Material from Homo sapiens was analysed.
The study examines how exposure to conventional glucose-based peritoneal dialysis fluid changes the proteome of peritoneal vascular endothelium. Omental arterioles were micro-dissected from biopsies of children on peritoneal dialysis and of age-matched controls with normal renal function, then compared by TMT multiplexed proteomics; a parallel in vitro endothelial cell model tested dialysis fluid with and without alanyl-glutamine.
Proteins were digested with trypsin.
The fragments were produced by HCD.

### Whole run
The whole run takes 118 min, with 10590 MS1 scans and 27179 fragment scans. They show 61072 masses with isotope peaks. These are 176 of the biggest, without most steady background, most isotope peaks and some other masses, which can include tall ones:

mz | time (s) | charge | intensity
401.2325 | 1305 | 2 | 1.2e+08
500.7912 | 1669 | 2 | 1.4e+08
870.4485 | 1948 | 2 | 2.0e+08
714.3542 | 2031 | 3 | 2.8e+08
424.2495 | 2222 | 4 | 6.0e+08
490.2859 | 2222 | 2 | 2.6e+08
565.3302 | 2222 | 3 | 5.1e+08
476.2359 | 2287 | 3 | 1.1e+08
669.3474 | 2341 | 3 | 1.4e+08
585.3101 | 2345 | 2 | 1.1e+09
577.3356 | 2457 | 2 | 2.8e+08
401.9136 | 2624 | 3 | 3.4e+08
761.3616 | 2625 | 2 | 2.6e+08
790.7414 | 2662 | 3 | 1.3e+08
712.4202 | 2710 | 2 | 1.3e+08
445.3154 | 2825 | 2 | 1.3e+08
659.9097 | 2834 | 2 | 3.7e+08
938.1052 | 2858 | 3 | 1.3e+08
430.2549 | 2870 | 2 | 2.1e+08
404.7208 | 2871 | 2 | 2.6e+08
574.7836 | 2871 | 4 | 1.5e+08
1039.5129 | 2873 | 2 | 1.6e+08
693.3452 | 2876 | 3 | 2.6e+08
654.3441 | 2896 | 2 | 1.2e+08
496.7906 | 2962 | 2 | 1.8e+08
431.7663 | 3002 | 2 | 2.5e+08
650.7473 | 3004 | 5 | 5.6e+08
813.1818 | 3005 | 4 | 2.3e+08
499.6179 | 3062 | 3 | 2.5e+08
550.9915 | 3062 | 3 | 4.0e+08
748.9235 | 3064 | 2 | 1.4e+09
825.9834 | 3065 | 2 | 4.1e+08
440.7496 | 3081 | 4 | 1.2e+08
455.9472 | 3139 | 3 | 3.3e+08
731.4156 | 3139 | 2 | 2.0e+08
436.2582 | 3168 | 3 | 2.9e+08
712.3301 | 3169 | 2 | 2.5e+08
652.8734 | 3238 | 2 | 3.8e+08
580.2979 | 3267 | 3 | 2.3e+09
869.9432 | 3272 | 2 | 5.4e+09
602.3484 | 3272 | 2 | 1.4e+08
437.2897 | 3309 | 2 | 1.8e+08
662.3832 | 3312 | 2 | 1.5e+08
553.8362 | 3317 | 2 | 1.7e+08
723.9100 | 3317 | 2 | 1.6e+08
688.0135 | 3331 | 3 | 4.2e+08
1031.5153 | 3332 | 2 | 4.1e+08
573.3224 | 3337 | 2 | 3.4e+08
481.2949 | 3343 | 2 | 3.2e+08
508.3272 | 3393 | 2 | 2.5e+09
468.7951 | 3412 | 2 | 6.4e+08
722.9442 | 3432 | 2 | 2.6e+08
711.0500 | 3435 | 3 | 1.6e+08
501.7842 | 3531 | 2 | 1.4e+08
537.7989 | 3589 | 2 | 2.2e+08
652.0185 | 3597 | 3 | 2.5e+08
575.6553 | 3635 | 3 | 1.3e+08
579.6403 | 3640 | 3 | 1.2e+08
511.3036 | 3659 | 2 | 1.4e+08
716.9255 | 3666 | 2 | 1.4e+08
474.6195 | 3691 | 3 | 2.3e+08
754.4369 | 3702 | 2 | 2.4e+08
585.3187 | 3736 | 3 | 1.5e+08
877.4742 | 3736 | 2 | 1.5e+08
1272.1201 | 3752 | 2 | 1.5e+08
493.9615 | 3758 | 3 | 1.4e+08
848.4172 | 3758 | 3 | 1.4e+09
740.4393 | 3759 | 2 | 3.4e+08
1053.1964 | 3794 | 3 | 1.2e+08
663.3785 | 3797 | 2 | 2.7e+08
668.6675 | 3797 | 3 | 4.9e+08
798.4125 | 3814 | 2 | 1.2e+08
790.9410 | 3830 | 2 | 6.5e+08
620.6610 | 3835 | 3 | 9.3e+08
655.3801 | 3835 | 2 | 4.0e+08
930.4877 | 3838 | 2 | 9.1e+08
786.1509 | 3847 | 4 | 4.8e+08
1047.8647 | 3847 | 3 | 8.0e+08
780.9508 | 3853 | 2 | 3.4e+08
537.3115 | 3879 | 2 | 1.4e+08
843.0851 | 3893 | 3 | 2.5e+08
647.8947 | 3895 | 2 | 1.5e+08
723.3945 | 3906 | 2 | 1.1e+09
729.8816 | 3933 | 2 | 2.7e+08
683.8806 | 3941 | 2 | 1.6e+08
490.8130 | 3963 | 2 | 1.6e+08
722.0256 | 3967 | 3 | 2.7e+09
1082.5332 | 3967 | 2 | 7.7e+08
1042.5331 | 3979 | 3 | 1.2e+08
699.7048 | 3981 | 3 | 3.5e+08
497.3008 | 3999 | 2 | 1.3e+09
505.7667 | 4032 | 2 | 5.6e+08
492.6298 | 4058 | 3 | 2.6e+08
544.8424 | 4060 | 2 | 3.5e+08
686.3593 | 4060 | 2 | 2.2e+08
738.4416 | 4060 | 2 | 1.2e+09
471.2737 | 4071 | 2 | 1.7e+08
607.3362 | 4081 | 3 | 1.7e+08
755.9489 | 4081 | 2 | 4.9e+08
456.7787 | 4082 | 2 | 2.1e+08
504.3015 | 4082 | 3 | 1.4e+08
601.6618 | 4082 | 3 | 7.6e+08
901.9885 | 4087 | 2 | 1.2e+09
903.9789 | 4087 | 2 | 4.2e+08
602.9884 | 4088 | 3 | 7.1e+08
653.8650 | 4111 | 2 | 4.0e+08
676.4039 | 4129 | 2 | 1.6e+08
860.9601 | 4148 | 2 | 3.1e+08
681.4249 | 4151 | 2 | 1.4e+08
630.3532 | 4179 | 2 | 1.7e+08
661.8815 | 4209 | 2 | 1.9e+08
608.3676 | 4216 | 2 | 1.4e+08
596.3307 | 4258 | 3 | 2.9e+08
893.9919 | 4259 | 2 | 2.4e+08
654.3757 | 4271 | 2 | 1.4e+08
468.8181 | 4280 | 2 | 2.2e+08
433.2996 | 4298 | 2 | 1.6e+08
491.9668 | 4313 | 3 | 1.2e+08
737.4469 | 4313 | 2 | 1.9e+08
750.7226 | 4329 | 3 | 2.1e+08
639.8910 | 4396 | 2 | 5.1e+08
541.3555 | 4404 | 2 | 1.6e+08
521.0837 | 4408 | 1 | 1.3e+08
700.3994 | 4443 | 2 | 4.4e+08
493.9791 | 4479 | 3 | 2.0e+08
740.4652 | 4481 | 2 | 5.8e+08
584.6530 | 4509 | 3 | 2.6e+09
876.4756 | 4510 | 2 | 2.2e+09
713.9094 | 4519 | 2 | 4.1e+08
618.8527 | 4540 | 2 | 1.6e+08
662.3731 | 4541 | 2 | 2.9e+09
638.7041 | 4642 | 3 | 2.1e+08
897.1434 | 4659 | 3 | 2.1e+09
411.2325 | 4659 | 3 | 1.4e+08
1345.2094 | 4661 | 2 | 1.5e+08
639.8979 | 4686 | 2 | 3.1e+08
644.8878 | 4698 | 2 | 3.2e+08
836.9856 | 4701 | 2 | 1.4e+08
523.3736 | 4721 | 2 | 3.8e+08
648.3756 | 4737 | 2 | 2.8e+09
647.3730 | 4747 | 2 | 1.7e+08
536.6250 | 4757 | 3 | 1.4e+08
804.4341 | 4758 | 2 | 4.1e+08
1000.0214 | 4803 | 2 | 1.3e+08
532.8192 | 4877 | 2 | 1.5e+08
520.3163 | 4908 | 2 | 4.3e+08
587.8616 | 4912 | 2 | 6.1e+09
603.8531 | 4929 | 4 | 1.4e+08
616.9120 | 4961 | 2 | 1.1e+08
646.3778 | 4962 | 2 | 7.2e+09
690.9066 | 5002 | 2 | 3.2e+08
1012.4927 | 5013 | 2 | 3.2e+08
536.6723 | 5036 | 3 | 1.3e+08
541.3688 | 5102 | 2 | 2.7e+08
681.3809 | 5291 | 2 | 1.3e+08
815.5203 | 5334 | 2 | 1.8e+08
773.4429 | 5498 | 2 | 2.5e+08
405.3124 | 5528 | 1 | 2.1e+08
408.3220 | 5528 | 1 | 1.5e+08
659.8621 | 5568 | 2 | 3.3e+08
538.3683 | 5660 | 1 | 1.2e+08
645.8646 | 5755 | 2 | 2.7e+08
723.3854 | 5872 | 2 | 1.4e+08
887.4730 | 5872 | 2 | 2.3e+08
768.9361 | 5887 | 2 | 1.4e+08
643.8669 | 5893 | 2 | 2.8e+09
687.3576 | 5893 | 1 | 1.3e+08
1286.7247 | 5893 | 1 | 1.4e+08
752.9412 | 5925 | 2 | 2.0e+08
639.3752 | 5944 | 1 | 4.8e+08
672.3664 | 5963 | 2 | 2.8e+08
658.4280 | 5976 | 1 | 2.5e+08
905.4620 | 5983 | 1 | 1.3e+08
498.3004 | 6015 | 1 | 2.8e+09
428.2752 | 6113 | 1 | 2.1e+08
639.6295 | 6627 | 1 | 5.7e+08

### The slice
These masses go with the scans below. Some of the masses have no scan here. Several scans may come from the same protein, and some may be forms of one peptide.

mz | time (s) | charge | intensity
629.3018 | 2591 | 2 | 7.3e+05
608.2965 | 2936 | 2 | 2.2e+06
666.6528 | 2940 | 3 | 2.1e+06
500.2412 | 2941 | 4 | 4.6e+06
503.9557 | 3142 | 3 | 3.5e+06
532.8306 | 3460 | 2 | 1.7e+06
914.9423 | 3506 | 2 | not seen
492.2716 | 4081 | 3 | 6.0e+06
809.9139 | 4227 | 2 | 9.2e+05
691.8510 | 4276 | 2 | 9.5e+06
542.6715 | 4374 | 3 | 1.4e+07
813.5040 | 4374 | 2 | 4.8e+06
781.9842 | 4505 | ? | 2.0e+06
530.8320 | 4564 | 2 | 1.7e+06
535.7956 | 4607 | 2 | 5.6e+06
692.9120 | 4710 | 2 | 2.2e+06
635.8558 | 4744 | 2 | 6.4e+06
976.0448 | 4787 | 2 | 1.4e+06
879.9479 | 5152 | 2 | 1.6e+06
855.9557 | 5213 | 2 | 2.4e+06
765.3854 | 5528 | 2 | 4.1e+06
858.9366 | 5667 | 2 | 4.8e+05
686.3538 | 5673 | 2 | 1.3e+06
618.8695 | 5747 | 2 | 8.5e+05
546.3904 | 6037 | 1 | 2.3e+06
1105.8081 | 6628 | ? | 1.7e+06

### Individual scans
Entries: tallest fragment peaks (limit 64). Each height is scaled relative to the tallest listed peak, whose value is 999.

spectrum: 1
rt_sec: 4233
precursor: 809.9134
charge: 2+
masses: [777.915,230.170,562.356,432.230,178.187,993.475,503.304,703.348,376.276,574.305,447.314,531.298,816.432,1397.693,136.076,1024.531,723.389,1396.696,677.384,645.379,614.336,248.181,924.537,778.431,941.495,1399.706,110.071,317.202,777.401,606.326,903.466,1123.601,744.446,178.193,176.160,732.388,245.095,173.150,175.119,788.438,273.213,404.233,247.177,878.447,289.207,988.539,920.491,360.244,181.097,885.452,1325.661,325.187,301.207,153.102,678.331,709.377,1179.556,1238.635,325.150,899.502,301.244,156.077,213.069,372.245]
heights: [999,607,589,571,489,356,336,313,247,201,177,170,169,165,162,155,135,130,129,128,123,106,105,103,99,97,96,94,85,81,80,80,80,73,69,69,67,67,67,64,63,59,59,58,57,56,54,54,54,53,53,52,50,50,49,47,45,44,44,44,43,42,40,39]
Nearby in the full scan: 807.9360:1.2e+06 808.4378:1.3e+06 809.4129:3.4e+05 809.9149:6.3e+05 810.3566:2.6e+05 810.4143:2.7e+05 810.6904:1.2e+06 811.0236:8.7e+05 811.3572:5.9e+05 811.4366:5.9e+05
Shortlist:
1) (+229.16)-SDVM(+15.99)YTDWK(+229.16) - 0.99
Source protein: Alpha-1-acid glycoprotein 2 (ORM2, P19652)
Peaks accounted for: immonium Y (136.076), tag ion (230.170), a1 (289.207), b1 (317.202), y1 (376.276), a2 (404.233), b2 (432.230), a3 (503.304), b3 (531.298), y2 (562.356), b4-CH4SO (614.336), y3 (677.384), b4 (678.331), b5-CH4SO (777.401), precursor-CH4SO^2 (777.915), y4 (778.431), b6-CH4SO (878.447), y5 (941.495), b7-CH4SO (993.475), y6-CH4SO (1024.531), y7-CH4SO (1123.601), b8-CH4SO (1179.556), y8-CH4SO (1238.635)

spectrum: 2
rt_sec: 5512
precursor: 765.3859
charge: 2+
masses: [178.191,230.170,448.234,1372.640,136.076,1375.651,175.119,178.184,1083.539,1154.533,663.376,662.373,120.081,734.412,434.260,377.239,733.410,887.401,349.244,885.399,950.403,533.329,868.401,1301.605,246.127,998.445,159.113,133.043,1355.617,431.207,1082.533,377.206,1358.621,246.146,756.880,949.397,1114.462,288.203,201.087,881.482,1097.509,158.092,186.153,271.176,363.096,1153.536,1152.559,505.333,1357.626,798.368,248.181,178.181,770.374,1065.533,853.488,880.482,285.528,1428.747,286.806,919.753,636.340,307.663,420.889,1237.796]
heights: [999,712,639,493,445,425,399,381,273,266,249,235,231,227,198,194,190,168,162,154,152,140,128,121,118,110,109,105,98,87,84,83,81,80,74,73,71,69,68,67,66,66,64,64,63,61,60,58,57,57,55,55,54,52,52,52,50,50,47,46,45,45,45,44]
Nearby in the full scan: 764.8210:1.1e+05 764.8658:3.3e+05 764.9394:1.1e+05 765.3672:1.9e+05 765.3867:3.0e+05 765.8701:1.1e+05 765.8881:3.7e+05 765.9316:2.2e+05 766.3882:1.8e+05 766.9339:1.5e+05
Shortlist:
1) (+229.16)-FGVEAFSDC(+57.02)LR - 0.99
Source protein: D-beta-hydroxybutyrate dehydrogenase, mitochondrial (BDH1, Q02338)
Peaks accounted for: immonium F (120.081), immonium C(cam) (133.043), y1-NH3 (158.092), y1 (175.119), tag ion (230.170), y2-NH3 (271.176), y2 (288.203), a1 (349.244), internal-SDC(+57.02) (363.096), b1 (377.239), y3-NH3 (431.207), b2 (434.260), y3 (448.234), a3 (505.333), b3 (533.329), b4 (662.373), b5 (733.410), precursor-NH3^2 (756.880), y7 (868.401), b6 (880.482), b8 (1082.533), y10 (1153.536)

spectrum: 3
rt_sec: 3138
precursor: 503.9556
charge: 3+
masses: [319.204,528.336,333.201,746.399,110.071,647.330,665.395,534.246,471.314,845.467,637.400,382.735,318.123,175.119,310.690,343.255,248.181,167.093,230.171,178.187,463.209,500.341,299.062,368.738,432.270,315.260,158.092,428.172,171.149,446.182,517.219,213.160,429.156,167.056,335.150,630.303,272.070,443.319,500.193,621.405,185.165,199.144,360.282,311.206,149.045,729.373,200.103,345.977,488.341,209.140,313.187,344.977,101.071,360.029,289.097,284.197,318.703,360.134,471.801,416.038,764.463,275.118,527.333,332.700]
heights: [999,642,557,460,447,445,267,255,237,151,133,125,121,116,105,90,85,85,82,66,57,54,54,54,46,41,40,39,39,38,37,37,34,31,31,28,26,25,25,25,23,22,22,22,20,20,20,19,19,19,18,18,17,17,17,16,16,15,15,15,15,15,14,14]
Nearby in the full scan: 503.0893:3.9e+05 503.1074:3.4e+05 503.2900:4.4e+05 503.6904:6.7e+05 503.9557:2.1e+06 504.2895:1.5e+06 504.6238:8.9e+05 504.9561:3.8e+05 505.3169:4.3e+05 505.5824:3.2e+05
Shortlist:
1) (+229.16)-LQGHVVLAQC(+57.02)R - 0.99
Source protein: Selenocysteine lyase (SCLY, Q96I15)
Peaks accounted for: immonium Q (101.071), immonium H (110.071), y1-NH3 (158.092), internal-VV-CO (171.149), y1 (175.119), internal-VL-CO (185.165), internal-VV (199.144), internal-AQ (200.103), internal-VL (213.160), tag ion (230.171), internal-VLA (284.197), internal-QC(+57.02) (289.097), internal-LAQ (313.187), a1 (315.260), y2-NH3 (318.123), b4^2 (333.201), y2 (335.150), b1 (343.255), internal-AQC(+57.02) (360.134), b5^2 (382.735), b6^2 (432.270), a2 (443.319), y3-NH3 (446.182), y3 (463.209), b2 (471.314), a3 (500.341), y4-NH3 (517.219), b3 (528.336), y4 (534.246), y5-NH3 (630.303), a4 (637.400), y5 (647.330), b4 (665.395), y6-NH3 (729.373), y6 (746.399), b5 (764.463), y7 (845.467)

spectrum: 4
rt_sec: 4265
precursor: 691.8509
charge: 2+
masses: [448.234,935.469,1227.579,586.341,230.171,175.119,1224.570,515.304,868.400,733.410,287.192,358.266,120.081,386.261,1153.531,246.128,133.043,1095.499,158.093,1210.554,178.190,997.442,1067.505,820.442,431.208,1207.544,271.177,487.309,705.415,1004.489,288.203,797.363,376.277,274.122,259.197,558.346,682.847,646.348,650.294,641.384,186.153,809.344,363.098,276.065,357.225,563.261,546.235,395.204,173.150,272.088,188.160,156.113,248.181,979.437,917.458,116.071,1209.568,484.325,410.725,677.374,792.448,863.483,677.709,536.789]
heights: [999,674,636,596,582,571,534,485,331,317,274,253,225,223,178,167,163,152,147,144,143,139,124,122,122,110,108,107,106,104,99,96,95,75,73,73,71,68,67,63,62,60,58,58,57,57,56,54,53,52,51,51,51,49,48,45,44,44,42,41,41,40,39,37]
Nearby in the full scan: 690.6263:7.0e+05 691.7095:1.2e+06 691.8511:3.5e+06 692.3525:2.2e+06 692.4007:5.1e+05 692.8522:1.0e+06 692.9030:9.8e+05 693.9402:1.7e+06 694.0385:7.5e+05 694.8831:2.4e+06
Relative to scan 2, this peptide measures about 147.07 Da lighter. Shared peaks include scan 2's y1, y2, y3 and y7. Shifted by that mass: scan 2's b2 to 287.192 (b1 here), b3 to 386.261 (b2 here), b4 to 515.304 (b3 here), b5 to 586.341 (b4 here), b6 to 733.410 (b5 here).
Shortlist:
1) (+229.16)-GVEAFSDC(+57.02)LR - 0.99
Source protein: D-beta-hydroxybutyrate dehydrogenase, mitochondrial (BDH1, Q02338)
Peaks accounted for: immonium F (120.081), immonium C(cam) (133.043), y1-NH3 (158.093), y1 (175.119), tag ion (230.171), internal-C(+57.02)L-CO (246.128), a1 (259.197), y2-NH3 (271.177), internal-C(+57.02)L (274.122), internal-DC(+57.02) (276.065), b1 (287.192), y2 (288.203), a2 (358.266), internal-SDC(+57.02) (363.098), b2 (386.261), y3-NH3 (431.208), y3 (448.234), a3 (487.309), b3 (515.304), y4-NH3 (546.235), a4 (558.346), y4 (563.261), b4 (586.341), y5 (650.294), precursor-H2O^2 (682.847), a5 (705.415), b5 (733.410), a6 (792.448), y6 (797.363), b6 (820.442), y7 (868.400), b7-H2O (917.458), b7 (935.469), y8-H2O (979.437), y8 (997.442), a8 (1067.505), b8 (1095.499)

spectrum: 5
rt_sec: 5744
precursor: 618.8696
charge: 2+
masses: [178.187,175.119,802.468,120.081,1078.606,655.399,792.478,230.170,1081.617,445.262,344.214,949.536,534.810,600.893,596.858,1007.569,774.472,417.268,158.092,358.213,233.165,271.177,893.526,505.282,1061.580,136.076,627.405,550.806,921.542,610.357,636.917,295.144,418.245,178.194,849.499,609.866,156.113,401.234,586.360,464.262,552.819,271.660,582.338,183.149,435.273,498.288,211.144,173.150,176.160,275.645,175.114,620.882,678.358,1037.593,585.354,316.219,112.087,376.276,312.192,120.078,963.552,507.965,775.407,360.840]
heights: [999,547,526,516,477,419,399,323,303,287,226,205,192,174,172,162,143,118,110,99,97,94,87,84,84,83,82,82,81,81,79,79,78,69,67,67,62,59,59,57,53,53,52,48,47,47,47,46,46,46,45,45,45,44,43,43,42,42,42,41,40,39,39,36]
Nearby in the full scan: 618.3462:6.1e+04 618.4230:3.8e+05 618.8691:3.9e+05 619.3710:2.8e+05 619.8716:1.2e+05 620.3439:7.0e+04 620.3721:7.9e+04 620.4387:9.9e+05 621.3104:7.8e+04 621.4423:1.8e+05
Shortlist:
1) (+229.16)-NTPIFFIR - 0.99
Source protein: Catalase (CAT, P04040)
Peaks accounted for: immonium R-NH3 (112.087), immonium F (120.081), y1-NH3 (158.092), y1 (175.119), internal-PI-CO (183.149), internal-PI (211.144), tag ion (230.170), y2-NH3 (271.177), internal-FF (295.144), internal-TPI (312.192), a1 (316.219), b1 (344.214), internal-PIF (358.213), a2 (417.268), y3-NH3 (418.245), y3 (435.273), b2 (445.262), internal-PIFF (505.282), y4 (582.338), precursor-H2O^2 (609.866), precursor-NH3^2 (610.357), a4 (627.405), b4 (655.399), a5 (774.472), y6 (792.478), b5 (802.468), y7 (893.526), a6 (921.542), b6 (949.536)

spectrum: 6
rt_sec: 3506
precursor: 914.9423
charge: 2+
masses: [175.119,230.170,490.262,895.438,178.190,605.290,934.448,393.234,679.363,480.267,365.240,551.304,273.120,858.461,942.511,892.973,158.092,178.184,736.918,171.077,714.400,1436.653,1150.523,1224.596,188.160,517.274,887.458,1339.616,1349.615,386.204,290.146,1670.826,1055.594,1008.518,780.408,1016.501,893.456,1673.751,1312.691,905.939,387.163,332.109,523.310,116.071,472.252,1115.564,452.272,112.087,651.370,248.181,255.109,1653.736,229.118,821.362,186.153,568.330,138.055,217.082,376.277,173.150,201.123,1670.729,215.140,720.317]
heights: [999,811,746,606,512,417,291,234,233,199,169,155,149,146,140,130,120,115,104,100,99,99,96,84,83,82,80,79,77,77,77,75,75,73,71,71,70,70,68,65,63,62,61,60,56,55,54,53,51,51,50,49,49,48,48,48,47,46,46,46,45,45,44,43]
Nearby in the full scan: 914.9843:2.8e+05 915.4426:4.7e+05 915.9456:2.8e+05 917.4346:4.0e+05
Shortlist:
1) (+229.16)-YSAQTDITDDSLDR - 0.99
Source protein: Microtubule-associated protein 1A (MAP1A, P78559)
Peaks accounted for: immonium R-NH3 (112.087), y1-NH3 (158.092), y1 (175.119), internal-SL (201.123), internal-IT (215.140), internal-TD (217.082), internal-DI (229.118), tag ion (230.170), y2-NH3 (273.120), y2 (290.146), internal-TDD (332.109), a1 (365.240), y3-NH3 (386.204), b1 (393.234), a2 (452.272), y4-H2O (472.252), b2 (480.267), y4 (490.262), a3 (523.310), b3 (551.304), y5 (605.290), a4 (651.370), b4 (679.363), y6 (720.317), b5 (780.408), y7 (821.362), b6 (895.438), precursor-H2O^2 (905.939), y8 (934.448), b7 (1008.518), y10 (1150.523), b9 (1224.596), b10 (1339.616), y12 (1349.615), y13 (1436.653)

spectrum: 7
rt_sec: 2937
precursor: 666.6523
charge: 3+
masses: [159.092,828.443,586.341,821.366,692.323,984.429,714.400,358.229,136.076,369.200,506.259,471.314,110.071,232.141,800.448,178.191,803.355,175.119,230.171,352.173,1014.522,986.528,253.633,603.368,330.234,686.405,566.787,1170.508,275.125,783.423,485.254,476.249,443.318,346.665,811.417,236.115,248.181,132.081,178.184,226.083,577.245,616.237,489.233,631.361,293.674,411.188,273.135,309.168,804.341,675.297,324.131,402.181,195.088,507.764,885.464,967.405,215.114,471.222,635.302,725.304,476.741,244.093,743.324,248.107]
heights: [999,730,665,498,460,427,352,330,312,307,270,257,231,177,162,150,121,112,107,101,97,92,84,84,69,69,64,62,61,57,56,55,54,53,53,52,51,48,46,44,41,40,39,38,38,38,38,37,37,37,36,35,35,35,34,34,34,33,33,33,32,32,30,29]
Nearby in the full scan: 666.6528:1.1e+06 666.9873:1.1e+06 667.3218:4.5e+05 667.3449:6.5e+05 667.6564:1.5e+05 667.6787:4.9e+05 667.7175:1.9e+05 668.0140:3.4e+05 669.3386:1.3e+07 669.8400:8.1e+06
Shortlist:
1) (+229.16)-QIDQNWYEGEHHGR - 0.99
Source protein: Sorbin and SH3 domain-containing protein 1 (SORBS1, Q9BX66)
Peaks accounted for: immonium H (110.071), immonium Y (136.076), immonium W (159.092), y1 (175.119), internal-HG (195.088), y2-NH3 (215.114), tag ion (230.171), y2 (232.141), internal-DQ (244.093), y4^2 (253.633), internal-HH (275.125), internal-GEH (324.131), a1 (330.234), y6^2 (346.665), y3-NH3 (352.173), b1 (358.229), y3 (369.200), y7-H2O^2 (402.181), y7^2 (411.188), a2 (443.318), internal-IDQN (471.222), b2 (471.314), y4-NH3 (489.233), y4 (506.259), y9-NH3^2 (577.245), b3 (586.341), y5 (635.302), y6-NH3 (675.297), a4 (686.405), y6 (692.323), b4 (714.400), a5 (800.448), y7-H2O (803.355), y7-NH3 (804.341), b5-NH3 (811.417), y7 (821.366), b5 (828.443), y8-NH3 (967.405), y8 (984.429), a6 (986.528), b6 (1014.522), y9 (1170.508)

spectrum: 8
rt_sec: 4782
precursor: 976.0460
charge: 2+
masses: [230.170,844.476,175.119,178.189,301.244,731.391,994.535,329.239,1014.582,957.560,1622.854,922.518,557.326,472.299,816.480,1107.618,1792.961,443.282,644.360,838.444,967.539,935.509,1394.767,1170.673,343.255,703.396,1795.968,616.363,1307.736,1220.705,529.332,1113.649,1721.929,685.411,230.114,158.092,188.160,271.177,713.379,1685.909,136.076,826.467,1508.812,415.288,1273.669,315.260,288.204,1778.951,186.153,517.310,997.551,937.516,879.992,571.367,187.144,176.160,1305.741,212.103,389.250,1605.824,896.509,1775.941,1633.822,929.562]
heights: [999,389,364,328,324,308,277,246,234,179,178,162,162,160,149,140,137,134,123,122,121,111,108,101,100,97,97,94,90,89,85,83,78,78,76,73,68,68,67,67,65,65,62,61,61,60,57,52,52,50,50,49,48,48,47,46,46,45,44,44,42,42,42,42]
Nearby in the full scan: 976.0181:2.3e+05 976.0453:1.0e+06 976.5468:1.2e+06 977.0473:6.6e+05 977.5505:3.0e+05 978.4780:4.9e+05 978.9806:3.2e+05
Shortlist:
1) (+229.16)-VNNSSLIGVGYTQTLR - 0.99
Source protein: Non-selective voltage-gated ion channel VDAC2 (VDAC2, P45880)
Peaks accounted for: immonium Y (136.076), y1-NH3 (158.092), y1 (175.119), internal-TQ-H2O (212.103), internal-TQ (230.114), tag ion (230.170), y2-NH3 (271.177), y2 (288.204), a1 (301.244), b1 (329.239), y3 (389.250), a2 (415.288), b2 (443.282), y4 (517.310), a3 (529.332), b3 (557.326), a4 (616.363), b4 (644.360), a5 (703.396), b5-H2O (713.379), b5 (731.391), a6 (816.480), b6-H2O (826.467), y7 (838.444), b6 (844.476), a7 (929.562), y8 (937.516), b7 (957.560), precursor-NH3^2 (967.539), y9 (994.535), b8-NH3 (997.551), b8 (1014.582), y10 (1107.618), b9 (1113.649), b10 (1170.673), y11 (1220.705), y12 (1307.736), y13 (1394.767), y14 (1508.812), y15-NH3 (1605.824), y15 (1622.854)

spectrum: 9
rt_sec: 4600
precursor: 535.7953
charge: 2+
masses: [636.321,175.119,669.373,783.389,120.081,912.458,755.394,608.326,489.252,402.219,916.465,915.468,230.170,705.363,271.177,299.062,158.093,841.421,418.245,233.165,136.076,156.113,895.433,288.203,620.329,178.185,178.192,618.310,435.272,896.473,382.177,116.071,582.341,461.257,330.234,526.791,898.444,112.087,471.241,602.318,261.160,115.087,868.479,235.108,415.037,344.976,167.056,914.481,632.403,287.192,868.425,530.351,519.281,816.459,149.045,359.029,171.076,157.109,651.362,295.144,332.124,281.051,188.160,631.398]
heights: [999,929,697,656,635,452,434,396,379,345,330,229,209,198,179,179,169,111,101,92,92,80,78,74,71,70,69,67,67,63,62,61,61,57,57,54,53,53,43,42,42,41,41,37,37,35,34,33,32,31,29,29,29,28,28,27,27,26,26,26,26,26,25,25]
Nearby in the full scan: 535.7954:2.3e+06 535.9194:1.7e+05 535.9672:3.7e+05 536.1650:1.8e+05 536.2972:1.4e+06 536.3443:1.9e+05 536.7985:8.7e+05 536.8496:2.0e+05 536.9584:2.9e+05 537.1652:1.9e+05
Shortlist:
1) (+229.16)-GDSFFIR - 0.99
Source protein: Tight junction protein 2 (TJP2, Q9UDY2)
Peaks accounted for: immonium R-NH3 (112.087), immonium F (120.081), y1-H2O (157.109), y1-NH3 (158.093), y1 (175.119), tag ion (230.170), internal-FI-CO (233.165), internal-SF (235.108), internal-FI (261.160), y2-NH3 (271.177), b1 (287.192), y2 (288.203), internal-FF (295.144), internal-SFF (382.177), b2 (402.219), y3-NH3 (418.245), y3 (435.272), a3 (461.257), b3-H2O (471.241), b3 (489.252), precursor-H2O^2 (526.791), y4 (582.341), a4 (608.326), b4-H2O (618.310), b4 (636.321), y5-H2O (651.362), y5 (669.373), a5 (755.394), b5 (783.389), a6 (868.479), b6 (896.473)

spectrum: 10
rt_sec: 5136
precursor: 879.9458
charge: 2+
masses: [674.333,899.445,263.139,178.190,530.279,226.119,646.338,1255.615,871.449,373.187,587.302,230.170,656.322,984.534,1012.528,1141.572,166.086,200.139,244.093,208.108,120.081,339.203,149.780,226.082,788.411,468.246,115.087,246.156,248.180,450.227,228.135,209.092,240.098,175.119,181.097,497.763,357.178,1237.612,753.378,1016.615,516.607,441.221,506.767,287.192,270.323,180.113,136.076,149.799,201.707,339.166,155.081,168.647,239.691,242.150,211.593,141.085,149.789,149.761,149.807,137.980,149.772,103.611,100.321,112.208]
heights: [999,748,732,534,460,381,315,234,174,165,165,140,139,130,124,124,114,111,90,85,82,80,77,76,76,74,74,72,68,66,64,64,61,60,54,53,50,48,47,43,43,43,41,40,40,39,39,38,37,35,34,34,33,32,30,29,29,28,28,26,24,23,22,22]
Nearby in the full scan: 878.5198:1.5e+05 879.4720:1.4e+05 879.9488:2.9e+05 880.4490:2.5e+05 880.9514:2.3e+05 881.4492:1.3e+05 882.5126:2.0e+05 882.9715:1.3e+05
Shortlist:
1) (+229.16)-GQDGSPQIENIQPF - 0.99
Source protein: Signal transducer and activator of transcription 6 (STAT6, P42226)
Peaks accounted for: immonium F (120.081), y1 (166.086), internal-NI-CO (200.139), internal-PQ (226.119), internal-NI (228.135), tag ion (230.170), internal-QI (242.150), internal-QD (244.093), y2 (263.139), b1 (287.192), internal-IEN-H2O (339.166), internal-PQI (339.203), internal-IEN (357.178), y3-H2O (373.187), internal-PQIE (468.246), b3 (530.279), b4 (587.302), a5 (646.338), b5-H2O (656.322), b5 (674.333), b6-H2O (753.378), a7 (871.449), b7 (899.445), a8 (984.534), b8 (1012.528), b9 (1141.572), b10-H2O (1237.612), b10 (1255.615)

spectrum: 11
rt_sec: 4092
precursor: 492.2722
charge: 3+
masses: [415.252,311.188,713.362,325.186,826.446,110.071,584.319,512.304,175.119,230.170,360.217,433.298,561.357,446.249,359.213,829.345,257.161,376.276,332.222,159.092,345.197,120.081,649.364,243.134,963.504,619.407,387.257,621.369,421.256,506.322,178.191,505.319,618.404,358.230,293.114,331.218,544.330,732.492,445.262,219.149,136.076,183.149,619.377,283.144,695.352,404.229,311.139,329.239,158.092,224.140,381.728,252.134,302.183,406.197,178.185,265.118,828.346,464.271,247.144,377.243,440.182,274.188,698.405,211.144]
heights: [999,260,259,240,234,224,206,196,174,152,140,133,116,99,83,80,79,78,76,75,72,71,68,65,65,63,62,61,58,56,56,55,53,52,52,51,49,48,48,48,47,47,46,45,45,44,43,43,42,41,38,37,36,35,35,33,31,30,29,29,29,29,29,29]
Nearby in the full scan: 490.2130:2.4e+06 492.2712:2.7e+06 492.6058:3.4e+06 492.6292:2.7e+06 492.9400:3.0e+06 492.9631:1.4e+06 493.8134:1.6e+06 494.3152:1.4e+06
Shortlist:
1) (+229.16)-AGGPHLEYFVR - 0.99
Source protein: Tyrosine 3-monooxygenase (TH, P07101)
Peaks accounted for: immonium H (110.071), immonium F (120.081), immonium Y (136.076), y1-NH3 (158.092), y1 (175.119), internal-FV-CO (219.149), tag ion (230.170), internal-LE (243.134), internal-FV (247.144), y2-NH3 (257.161), internal-EY-CO (265.118), y2 (274.188), internal-YF-CO (283.144), internal-EY (293.114), internal-YF (311.139), b5^2 (325.186), b2 (358.230), b6^2 (381.728), a3 (387.257), y3-NH3 (404.229), internal-LEY (406.197), b3 (415.252), y3 (421.256), internal-EYF (440.182), b7^2 (446.249), b4 (512.304), y4 (584.319), a5 (621.369), b5 (649.364), y5-H2O (695.352), y5 (713.362), y6 (826.446), y7 (963.504)

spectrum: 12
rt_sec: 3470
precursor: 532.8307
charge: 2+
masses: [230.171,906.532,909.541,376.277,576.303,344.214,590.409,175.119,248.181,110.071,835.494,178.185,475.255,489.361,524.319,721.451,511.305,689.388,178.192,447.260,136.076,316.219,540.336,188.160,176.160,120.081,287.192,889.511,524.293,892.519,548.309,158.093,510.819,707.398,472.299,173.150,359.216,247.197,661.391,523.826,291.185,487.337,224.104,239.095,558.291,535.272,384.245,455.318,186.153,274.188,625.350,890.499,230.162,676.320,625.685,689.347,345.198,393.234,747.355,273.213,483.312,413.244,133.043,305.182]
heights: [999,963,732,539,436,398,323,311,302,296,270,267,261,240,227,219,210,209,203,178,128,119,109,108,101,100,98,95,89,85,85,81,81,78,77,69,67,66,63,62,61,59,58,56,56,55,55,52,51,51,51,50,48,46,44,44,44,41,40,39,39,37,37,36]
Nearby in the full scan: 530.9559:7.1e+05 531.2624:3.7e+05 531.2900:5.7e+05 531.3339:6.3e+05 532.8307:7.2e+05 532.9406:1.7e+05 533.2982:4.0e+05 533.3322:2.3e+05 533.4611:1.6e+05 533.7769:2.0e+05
Shortlist: no reliable match

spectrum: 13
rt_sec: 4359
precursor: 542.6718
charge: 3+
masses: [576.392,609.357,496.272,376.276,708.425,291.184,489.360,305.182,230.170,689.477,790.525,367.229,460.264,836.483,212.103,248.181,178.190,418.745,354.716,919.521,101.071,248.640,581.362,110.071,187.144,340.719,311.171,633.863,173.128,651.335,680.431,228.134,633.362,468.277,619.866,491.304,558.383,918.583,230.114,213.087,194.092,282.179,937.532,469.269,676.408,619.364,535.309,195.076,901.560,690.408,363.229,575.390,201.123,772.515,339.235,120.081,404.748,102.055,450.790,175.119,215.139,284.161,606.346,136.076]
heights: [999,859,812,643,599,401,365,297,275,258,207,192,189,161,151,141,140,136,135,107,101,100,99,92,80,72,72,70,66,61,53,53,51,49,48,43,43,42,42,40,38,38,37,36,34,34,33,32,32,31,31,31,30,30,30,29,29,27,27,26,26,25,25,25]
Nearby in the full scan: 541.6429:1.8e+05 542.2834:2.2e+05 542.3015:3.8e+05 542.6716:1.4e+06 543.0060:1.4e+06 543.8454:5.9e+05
Shortlist:
1) (+229.16)-HEIVQTLSLK(+229.16) - 0.99
Source protein: Methanethiol oxidase (SELENBP1, Q13228)
Peaks accounted for: immonium Q (101.071), immonium E (102.055), immonium H (110.071), internal-LS-CO (173.128), internal-TL-CO (187.144), internal-LS (201.123), internal-QT-H2O (212.103), internal-TL (215.139), internal-VQ (228.134), internal-QT (230.114), tag ion (230.170), b2^2 (248.640), b3^2 (305.182), a1 (339.235), b4^2 (354.716), b1 (367.229), y1 (376.276), b5^2 (418.745), y6-H2O^2 (450.790), b6-H2O^2 (460.264), a2 (468.277), b6^2 (469.269), y2 (489.360), b2 (496.272), y3-H2O (558.383), y3 (576.392), a3 (581.362), b3 (609.357), a4 (680.431), y4 (689.477), b4-H2O (690.408), b4 (708.425), y5-H2O (772.515), y5 (790.525), b5 (836.483), y6-NH3 (901.560), y6 (918.583), b6-H2O (919.521), b6 (937.532)

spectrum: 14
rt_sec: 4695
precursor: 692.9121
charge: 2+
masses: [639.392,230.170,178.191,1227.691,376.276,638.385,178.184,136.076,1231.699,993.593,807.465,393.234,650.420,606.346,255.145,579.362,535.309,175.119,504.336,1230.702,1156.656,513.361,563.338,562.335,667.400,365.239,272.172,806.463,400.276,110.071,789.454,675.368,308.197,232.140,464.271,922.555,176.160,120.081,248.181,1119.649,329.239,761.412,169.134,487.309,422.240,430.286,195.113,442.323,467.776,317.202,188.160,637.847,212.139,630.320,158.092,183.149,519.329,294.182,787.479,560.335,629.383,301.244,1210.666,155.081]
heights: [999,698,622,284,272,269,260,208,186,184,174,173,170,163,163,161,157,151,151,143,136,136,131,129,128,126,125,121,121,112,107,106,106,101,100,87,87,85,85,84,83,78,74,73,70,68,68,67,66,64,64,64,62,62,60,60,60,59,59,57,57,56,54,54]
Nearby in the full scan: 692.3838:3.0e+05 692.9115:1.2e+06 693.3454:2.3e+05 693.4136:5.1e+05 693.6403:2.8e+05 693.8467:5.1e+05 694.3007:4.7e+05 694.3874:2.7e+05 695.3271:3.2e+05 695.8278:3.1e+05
Shortlist:
1) (+229.16)-YAAASLPPLPR - 0.99
Source protein: HCLS1-binding protein 3 (HS1BP3, Q53T59)
Peaks accounted for: immonium Y (136.076), y1-NH3 (158.092), y1 (175.119), tag ion (230.170), y2-NH3 (255.145), y2 (272.172), internal-LPP (308.197), a1 (365.239), b1 (393.234), b2 (464.271), b3 (535.309), y5-NH3 (562.335), y5 (579.362), b4 (606.346), b5-H2O (675.368), b6 (806.463)

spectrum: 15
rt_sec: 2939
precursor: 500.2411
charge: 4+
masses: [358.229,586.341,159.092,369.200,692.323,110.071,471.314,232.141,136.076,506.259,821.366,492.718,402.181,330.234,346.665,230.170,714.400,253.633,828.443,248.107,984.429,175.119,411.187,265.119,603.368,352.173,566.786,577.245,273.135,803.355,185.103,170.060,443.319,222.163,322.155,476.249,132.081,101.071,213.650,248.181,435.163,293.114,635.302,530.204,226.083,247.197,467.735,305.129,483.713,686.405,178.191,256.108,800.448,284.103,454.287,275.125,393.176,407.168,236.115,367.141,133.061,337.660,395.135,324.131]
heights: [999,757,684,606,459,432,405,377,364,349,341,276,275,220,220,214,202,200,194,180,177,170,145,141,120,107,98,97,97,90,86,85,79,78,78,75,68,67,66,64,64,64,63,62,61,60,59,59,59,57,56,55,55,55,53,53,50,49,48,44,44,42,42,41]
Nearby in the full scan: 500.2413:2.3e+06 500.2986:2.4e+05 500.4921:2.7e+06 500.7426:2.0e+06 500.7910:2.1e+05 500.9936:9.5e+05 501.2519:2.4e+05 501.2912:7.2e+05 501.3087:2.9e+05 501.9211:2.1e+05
The same neutral mass as scan 7, at another charge and at about the same time. Recurring here: that scan's y4, y4^2, y5, y6, y6^2, y7, y7^2 and y8.
Shortlist:
1) (+229.16)-QIDQNWYEGEHHGR - 0.99
Source protein: Sorbin and SH3 domain-containing protein 1 (SORBS1, Q9BX66)
Peaks accounted for: immonium Q (101.071), immonium H (110.071), immonium Y (136.076), immonium W (159.092), y1 (175.119), y3^2 (185.103), tag ion (230.170), y2 (232.141), y4^2 (253.633), internal-YE-CO (265.119), internal-HH (275.125), internal-YE (293.114), internal-GEH (324.131), a1 (330.234), y6-H2O^2 (337.660), y6^2 (346.665), y3-NH3 (352.173), b1 (358.229), y3 (369.200), y7-H2O^2 (402.181), y7^2 (411.187), a2 (443.319), b2-NH3 (454.287), b2 (471.314), y8-H2O^2 (483.713), y8^2 (492.718), y4 (506.259), y9-NH3^2 (577.245), b3 (586.341), y5 (635.302), a4 (686.405), y6 (692.323), b4 (714.400), a5 (800.448), y7-H2O (803.355), y7 (821.366), b5 (828.443), y8 (984.429)

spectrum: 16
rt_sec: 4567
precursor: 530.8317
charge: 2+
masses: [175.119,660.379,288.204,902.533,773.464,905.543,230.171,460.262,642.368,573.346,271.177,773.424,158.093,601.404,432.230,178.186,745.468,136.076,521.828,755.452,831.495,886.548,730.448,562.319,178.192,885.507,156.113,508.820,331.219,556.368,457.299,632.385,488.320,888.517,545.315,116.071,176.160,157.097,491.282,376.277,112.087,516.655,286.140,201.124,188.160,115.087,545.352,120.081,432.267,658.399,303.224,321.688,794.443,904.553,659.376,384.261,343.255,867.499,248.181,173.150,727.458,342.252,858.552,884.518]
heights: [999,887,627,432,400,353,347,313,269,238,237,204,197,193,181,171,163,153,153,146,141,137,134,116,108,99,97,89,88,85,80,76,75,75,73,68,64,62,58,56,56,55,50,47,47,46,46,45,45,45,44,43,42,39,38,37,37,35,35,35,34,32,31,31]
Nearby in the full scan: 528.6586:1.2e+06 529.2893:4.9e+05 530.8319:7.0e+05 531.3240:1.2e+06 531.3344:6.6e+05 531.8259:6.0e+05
Shortlist:
1) (+229.16)-TELSLLR - 0.98
Source protein: Transmembrane anterior posterior transformation protein 1 homolog (TAPT1, Q6NXT6)
Peaks accounted for: immonium R-NH3 (112.087), y1-NH3 (158.093), y1 (175.119), internal-LS (201.124), tag ion (230.171), y2-NH3 (271.177), y2 (288.204), a1 (303.224), b1 (331.219), y3-NH3 (384.261), a2 (432.267), b2 (460.262), y4 (488.320), precursor-H2O^2 (521.828), a3 (545.352), b3 (573.346), y5 (601.404), a4 (632.385), b4-H2O (642.368), b4 (660.379), y6 (730.448), a5 (745.468), b5-H2O (755.452), b5 (773.464), a6 (858.552), b6 (886.548)

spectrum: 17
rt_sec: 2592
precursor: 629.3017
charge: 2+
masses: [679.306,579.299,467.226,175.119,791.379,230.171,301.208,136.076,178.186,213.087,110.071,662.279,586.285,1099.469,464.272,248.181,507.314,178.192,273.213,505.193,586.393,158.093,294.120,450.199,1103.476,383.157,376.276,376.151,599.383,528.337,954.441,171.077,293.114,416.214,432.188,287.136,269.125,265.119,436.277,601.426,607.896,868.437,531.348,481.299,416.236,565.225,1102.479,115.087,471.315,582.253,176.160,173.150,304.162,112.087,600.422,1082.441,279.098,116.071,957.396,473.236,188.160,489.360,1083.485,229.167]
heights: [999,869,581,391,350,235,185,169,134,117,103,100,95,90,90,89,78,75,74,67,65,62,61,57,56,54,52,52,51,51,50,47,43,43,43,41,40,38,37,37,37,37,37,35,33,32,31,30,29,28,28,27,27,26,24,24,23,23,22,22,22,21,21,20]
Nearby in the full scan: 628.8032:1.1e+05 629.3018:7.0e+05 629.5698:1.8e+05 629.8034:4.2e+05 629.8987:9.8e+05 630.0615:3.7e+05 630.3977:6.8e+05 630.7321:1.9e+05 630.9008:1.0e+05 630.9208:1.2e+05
Shortlist:
1) (+229.16)-AYDPDYER - 0.99
Source protein: Tight junction protein 2 (TJP2, Q9UDY2)
Peaks accounted for: immonium R-NH3 (112.087), immonium Y (136.076), y1-NH3 (158.093), y1 (175.119), internal-DP (213.087), tag ion (230.171), internal-YE-CO (265.119), a1 (273.213), internal-YD (279.098), y2-NH3 (287.136), internal-YE (293.114), b1 (301.208), y2 (304.162), internal-YDP (376.151), a2 (436.277), y3-NH3 (450.199), b2 (464.272), y3 (467.226), internal-PDYE (505.193), y4-NH3 (565.225), b3 (579.299), y4 (582.253), y5-NH3 (662.279), y5 (679.306), b5 (791.379), b6 (954.441), y7 (957.396), b7 (1083.485)

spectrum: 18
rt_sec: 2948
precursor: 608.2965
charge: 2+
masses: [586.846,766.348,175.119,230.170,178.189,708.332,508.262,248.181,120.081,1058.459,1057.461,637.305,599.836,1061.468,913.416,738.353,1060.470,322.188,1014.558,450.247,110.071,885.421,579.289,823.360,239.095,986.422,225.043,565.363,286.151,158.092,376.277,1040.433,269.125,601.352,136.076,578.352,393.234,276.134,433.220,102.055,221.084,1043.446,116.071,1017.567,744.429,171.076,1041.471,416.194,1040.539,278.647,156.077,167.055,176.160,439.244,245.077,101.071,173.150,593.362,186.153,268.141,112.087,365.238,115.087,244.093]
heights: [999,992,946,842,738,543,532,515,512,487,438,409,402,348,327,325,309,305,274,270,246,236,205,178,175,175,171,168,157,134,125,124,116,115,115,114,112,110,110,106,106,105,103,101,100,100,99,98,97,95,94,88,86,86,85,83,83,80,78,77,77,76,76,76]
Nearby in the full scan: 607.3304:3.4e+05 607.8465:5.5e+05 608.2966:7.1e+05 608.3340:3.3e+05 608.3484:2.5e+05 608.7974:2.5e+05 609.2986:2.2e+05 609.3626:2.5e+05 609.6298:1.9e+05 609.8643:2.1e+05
Shortlist:
1) (+229.16)-YDEEFQR - 0.99
Source protein: Exportin-2 (CSE1L, P55060)
Peaks accounted for: immonium Q (101.071), immonium E (102.055), immonium R-NH3 (112.087), immonium F (120.081), immonium Y (136.076), y1-NH3 (158.092), y1 (175.119), tag ion (230.170), y2-NH3 (286.151), a1 (365.238), b1 (393.234), y3-NH3 (433.220), y3 (450.247), b2 (508.262), y4 (579.289), b3 (637.305), y5 (708.332), a4 (738.353), b4 (766.348), y6 (823.360), a5 (885.421), b5 (913.416), b6 (1041.471)

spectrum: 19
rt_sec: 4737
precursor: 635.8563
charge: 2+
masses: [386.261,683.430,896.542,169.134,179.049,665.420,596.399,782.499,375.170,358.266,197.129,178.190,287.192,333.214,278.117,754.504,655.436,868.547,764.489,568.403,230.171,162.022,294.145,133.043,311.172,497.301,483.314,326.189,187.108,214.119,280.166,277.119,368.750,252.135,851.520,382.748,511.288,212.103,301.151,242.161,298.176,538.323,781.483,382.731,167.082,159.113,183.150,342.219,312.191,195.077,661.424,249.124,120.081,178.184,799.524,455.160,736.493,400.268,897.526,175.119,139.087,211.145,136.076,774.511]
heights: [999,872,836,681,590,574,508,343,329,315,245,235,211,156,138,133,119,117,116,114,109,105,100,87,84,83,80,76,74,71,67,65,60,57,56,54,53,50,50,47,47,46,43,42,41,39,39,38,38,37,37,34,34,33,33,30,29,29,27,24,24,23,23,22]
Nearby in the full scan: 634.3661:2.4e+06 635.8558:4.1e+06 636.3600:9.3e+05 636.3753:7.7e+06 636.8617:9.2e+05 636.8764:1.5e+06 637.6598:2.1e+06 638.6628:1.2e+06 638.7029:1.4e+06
Shortlist:
1) (+229.16)-GVPLSVNPVC(+57.02) - 0.99
Source protein: Dihydropyrimidine dehydrogenase [NADP(+)] (DPYD, Q12882)
Peaks accounted for: immonium C(cam) (133.043), internal-SV-CO (159.113), internal-VP-CO (169.134), y1 (179.049), internal-PL-CO (183.150), internal-SV (187.108), internal-VP (197.129), internal-PL (211.145), internal-NP (212.103), internal-VN (214.119), tag ion (230.171), y2 (278.117), internal-PLS-H2O (280.166), b1 (287.192), internal-PLS (298.176), internal-SVN (301.151), internal-VNP (311.172), a2 (358.266), y3 (375.170), b2 (386.261), b3 (483.314), internal-PLSVN (511.288), a4 (568.403), b4 (596.399), a5 (655.436), b5-H2O (665.420), b5 (683.430), a6 (754.504), b6-H2O (764.489), b6 (782.499), a7 (868.547), b7 (896.542)

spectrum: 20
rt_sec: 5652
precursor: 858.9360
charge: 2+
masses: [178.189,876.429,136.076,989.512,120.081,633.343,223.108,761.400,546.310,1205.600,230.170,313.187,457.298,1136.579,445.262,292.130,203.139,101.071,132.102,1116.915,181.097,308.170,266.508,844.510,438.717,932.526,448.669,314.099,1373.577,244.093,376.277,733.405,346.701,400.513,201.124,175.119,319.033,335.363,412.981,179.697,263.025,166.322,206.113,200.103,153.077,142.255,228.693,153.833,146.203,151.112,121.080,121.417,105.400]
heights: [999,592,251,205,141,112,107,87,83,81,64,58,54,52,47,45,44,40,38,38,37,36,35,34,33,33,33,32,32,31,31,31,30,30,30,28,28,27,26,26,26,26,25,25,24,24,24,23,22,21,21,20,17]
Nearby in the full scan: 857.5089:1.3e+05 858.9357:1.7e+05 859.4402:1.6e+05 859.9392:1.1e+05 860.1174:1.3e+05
Shortlist:
1) (+229.16)-SQTSQDLFSYQAL - 0.99
Source protein: Sorbin and SH3 domain-containing protein 1 (SORBS1, Q9BX66)
Peaks accounted for: immonium Q (101.071), immonium F (120.081), y1 (132.102), immonium Y (136.076), internal-QA (200.103), y2 (203.139), tag ion (230.170), internal-QD (244.093), internal-YQ (292.130), y3-H2O (313.187), b2 (445.262), b3 (546.310), b4 (633.343), a5 (733.405), b5 (761.400), b6 (876.429), b7 (989.512), b8 (1136.579), b9-H2O (1205.600)

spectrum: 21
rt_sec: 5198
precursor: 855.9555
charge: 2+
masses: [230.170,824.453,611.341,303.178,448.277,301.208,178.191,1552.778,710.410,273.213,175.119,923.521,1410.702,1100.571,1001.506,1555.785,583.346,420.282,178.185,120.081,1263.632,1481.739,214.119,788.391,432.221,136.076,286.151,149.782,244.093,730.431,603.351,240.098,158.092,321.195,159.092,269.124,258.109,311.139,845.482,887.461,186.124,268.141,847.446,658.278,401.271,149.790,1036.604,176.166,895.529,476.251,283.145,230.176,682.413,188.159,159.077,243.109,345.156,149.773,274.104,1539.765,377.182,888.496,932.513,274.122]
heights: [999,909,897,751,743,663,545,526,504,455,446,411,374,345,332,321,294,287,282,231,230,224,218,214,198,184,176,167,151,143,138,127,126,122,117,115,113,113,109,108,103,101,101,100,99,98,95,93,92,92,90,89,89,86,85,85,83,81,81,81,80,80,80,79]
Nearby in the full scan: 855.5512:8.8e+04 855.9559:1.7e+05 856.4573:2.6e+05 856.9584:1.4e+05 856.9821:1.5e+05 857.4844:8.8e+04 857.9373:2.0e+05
Shortlist:
1) (+229.16)-AFYVNVLNEEQR - 0.99
Source protein: Catalase (CAT, P04040)
Peaks accounted for: immonium F (120.081), immonium Y (136.076), y1-NH3 (158.092), y1 (175.119), internal-VN-CO (186.124), internal-VN (214.119), tag ion (230.170), internal-EQ-H2O (240.098), internal-NE (244.093), internal-EQ (258.109), a1 (273.213), internal-FY-CO (283.145), y2-NH3 (286.151), b1 (301.208), y2 (303.178), internal-FY (311.139), internal-YVN (377.182), a2 (420.282), y3 (432.221), b2 (448.277), internal-YVNV (476.251), a3 (583.346), b3 (611.341), y5-NH3 (658.278), a4 (682.413), b4 (710.410), y6 (788.391), b5 (824.453), precursor-NH3^2 (847.446), y7 (887.461), a6 (895.529), b6 (923.521), y8 (1001.506), b7 (1036.604), y9 (1100.571), y10 (1263.632), y11 (1410.702)

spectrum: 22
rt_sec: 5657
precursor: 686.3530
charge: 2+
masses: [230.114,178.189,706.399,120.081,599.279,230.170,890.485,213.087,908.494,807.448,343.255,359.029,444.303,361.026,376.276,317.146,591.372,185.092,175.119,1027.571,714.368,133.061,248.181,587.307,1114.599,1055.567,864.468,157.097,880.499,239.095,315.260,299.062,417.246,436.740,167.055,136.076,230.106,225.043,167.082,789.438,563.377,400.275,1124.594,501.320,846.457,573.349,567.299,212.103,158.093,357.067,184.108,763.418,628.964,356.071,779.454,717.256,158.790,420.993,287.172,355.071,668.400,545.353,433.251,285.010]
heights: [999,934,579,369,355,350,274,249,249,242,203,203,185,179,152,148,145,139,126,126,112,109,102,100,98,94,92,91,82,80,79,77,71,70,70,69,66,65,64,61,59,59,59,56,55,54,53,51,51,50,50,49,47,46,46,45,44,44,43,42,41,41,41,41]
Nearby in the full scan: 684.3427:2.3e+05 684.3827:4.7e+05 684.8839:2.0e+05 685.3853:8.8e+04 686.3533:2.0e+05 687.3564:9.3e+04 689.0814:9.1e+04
Shortlist:
1) (+229.16)-LTFDTTFSPN - 0.99
Source protein: Non-selective voltage-gated ion channel VDAC2 (VDAC2, P45880)
Peaks accounted for: immonium F (120.081), y1 (133.061), internal-SP-CO (157.097), internal-SP-H2O (167.082), internal-SP (185.092), y2-H2O (212.103), y2-NH3 (213.087), y2 (230.114), tag ion (230.170), a1 (315.260), y3 (317.146), b1 (343.255), b2 (444.303), a3 (563.377), b3 (591.372), b4 (706.399), a5 (779.454), b5-H2O (789.438), b5 (807.448), a6 (880.499), b6-H2O (890.485), b6 (908.494), a7 (1027.571), b7 (1055.567), b8-H2O (1124.594)

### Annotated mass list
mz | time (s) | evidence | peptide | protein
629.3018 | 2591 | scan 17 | (+229.16)-AYDPDYER | TJP2
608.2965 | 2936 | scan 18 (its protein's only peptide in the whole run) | (+229.16)-YDEEFQR | CSE1L (rests on one peptide)
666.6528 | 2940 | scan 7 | (+229.16)-QIDQNWYEGEHHGR | SORBS1
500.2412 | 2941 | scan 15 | (+229.16)-QIDQNWYEGEHHGR | SORBS1
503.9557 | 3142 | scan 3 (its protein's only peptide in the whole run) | (+229.16)-LQGHVVLAQC(+57.02)R | SCLY (rests on one peptide)
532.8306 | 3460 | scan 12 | unlabelled | -
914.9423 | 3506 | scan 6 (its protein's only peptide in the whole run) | (+229.16)-YSAQTDITDDSLDR | MAP1A (rests on one peptide)
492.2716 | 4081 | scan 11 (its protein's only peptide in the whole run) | (+229.16)-AGGPHLEYFVR | TH (rests on one peptide)
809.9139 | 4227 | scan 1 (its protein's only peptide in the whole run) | (+229.16)-SDVM(+15.99)YTDWK(+229.16) | ORM2 (rests on one peptide)
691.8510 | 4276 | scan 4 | (+229.16)-GVEAFSDC(+57.02)LR | BDH1
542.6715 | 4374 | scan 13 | (+229.16)-HEIVQTLSLK(+229.16) | SELENBP1
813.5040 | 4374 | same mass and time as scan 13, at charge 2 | (+229.16)-HEIVQTLSLK(+229.16) | SELENBP1
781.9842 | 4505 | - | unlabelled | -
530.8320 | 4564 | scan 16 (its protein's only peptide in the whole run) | (+229.16)-TELSLLR | TAPT1 (rests on one peptide)
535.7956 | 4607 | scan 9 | (+229.16)-GDSFFIR | TJP2
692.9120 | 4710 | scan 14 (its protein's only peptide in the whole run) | (+229.16)-YAAASLPPLPR | HS1BP3 (rests on one peptide)
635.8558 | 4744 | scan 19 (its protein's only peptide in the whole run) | (+229.16)-GVPLSVNPVC(+57.02) | DPYD (rests on one peptide)
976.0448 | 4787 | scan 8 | (+229.16)-VNNSSLIGVGYTQTLR | VDAC2
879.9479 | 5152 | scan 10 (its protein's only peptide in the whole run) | (+229.16)-GQDGSPQIENIQPF | STAT6 (rests on one peptide)
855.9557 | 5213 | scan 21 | (+229.16)-AFYVNVLNEEQR | CAT
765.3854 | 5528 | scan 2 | (+229.16)-FGVEAFSDC(+57.02)LR | BDH1
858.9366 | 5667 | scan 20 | (+229.16)-SQTSQDLFSYQAL | SORBS1
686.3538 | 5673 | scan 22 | (+229.16)-LTFDTTFSPN | VDAC2
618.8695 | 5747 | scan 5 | (+229.16)-NTPIFFIR | CAT
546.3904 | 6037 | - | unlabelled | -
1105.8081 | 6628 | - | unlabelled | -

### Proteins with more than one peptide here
- Scans 2 and 4: 2 peptides of D-beta-hydroxybutyrate dehydrogenase, mitochondrial (BDH1, Q02338). These scans cover residues 213-223 of its 343 residues.
- Scans 5 and 21: 2 peptides of Catalase (CAT, P04040). These scans cover residues 149-156 and 445-456 of its 527 residues.
- Scans 7, 15 and 20: 2 peptides of Sorbin and SH3 domain-containing protein 1 (SORBS1, Q9BX66). These scans cover residues 825-838 and 1227-1239 of its 1292 residues.
- Scans 8 and 22: 2 peptides of Non-selective voltage-gated ion channel VDAC2 (VDAC2, P45880). These scans cover residues 108-117 and 248-263 of its 294 residues.
- Scans 9 and 17: 2 peptides of Tight junction protein 2 (TJP2, Q9UDY2). These scans cover residues 256-263 and 604-610 of its 1190 residues.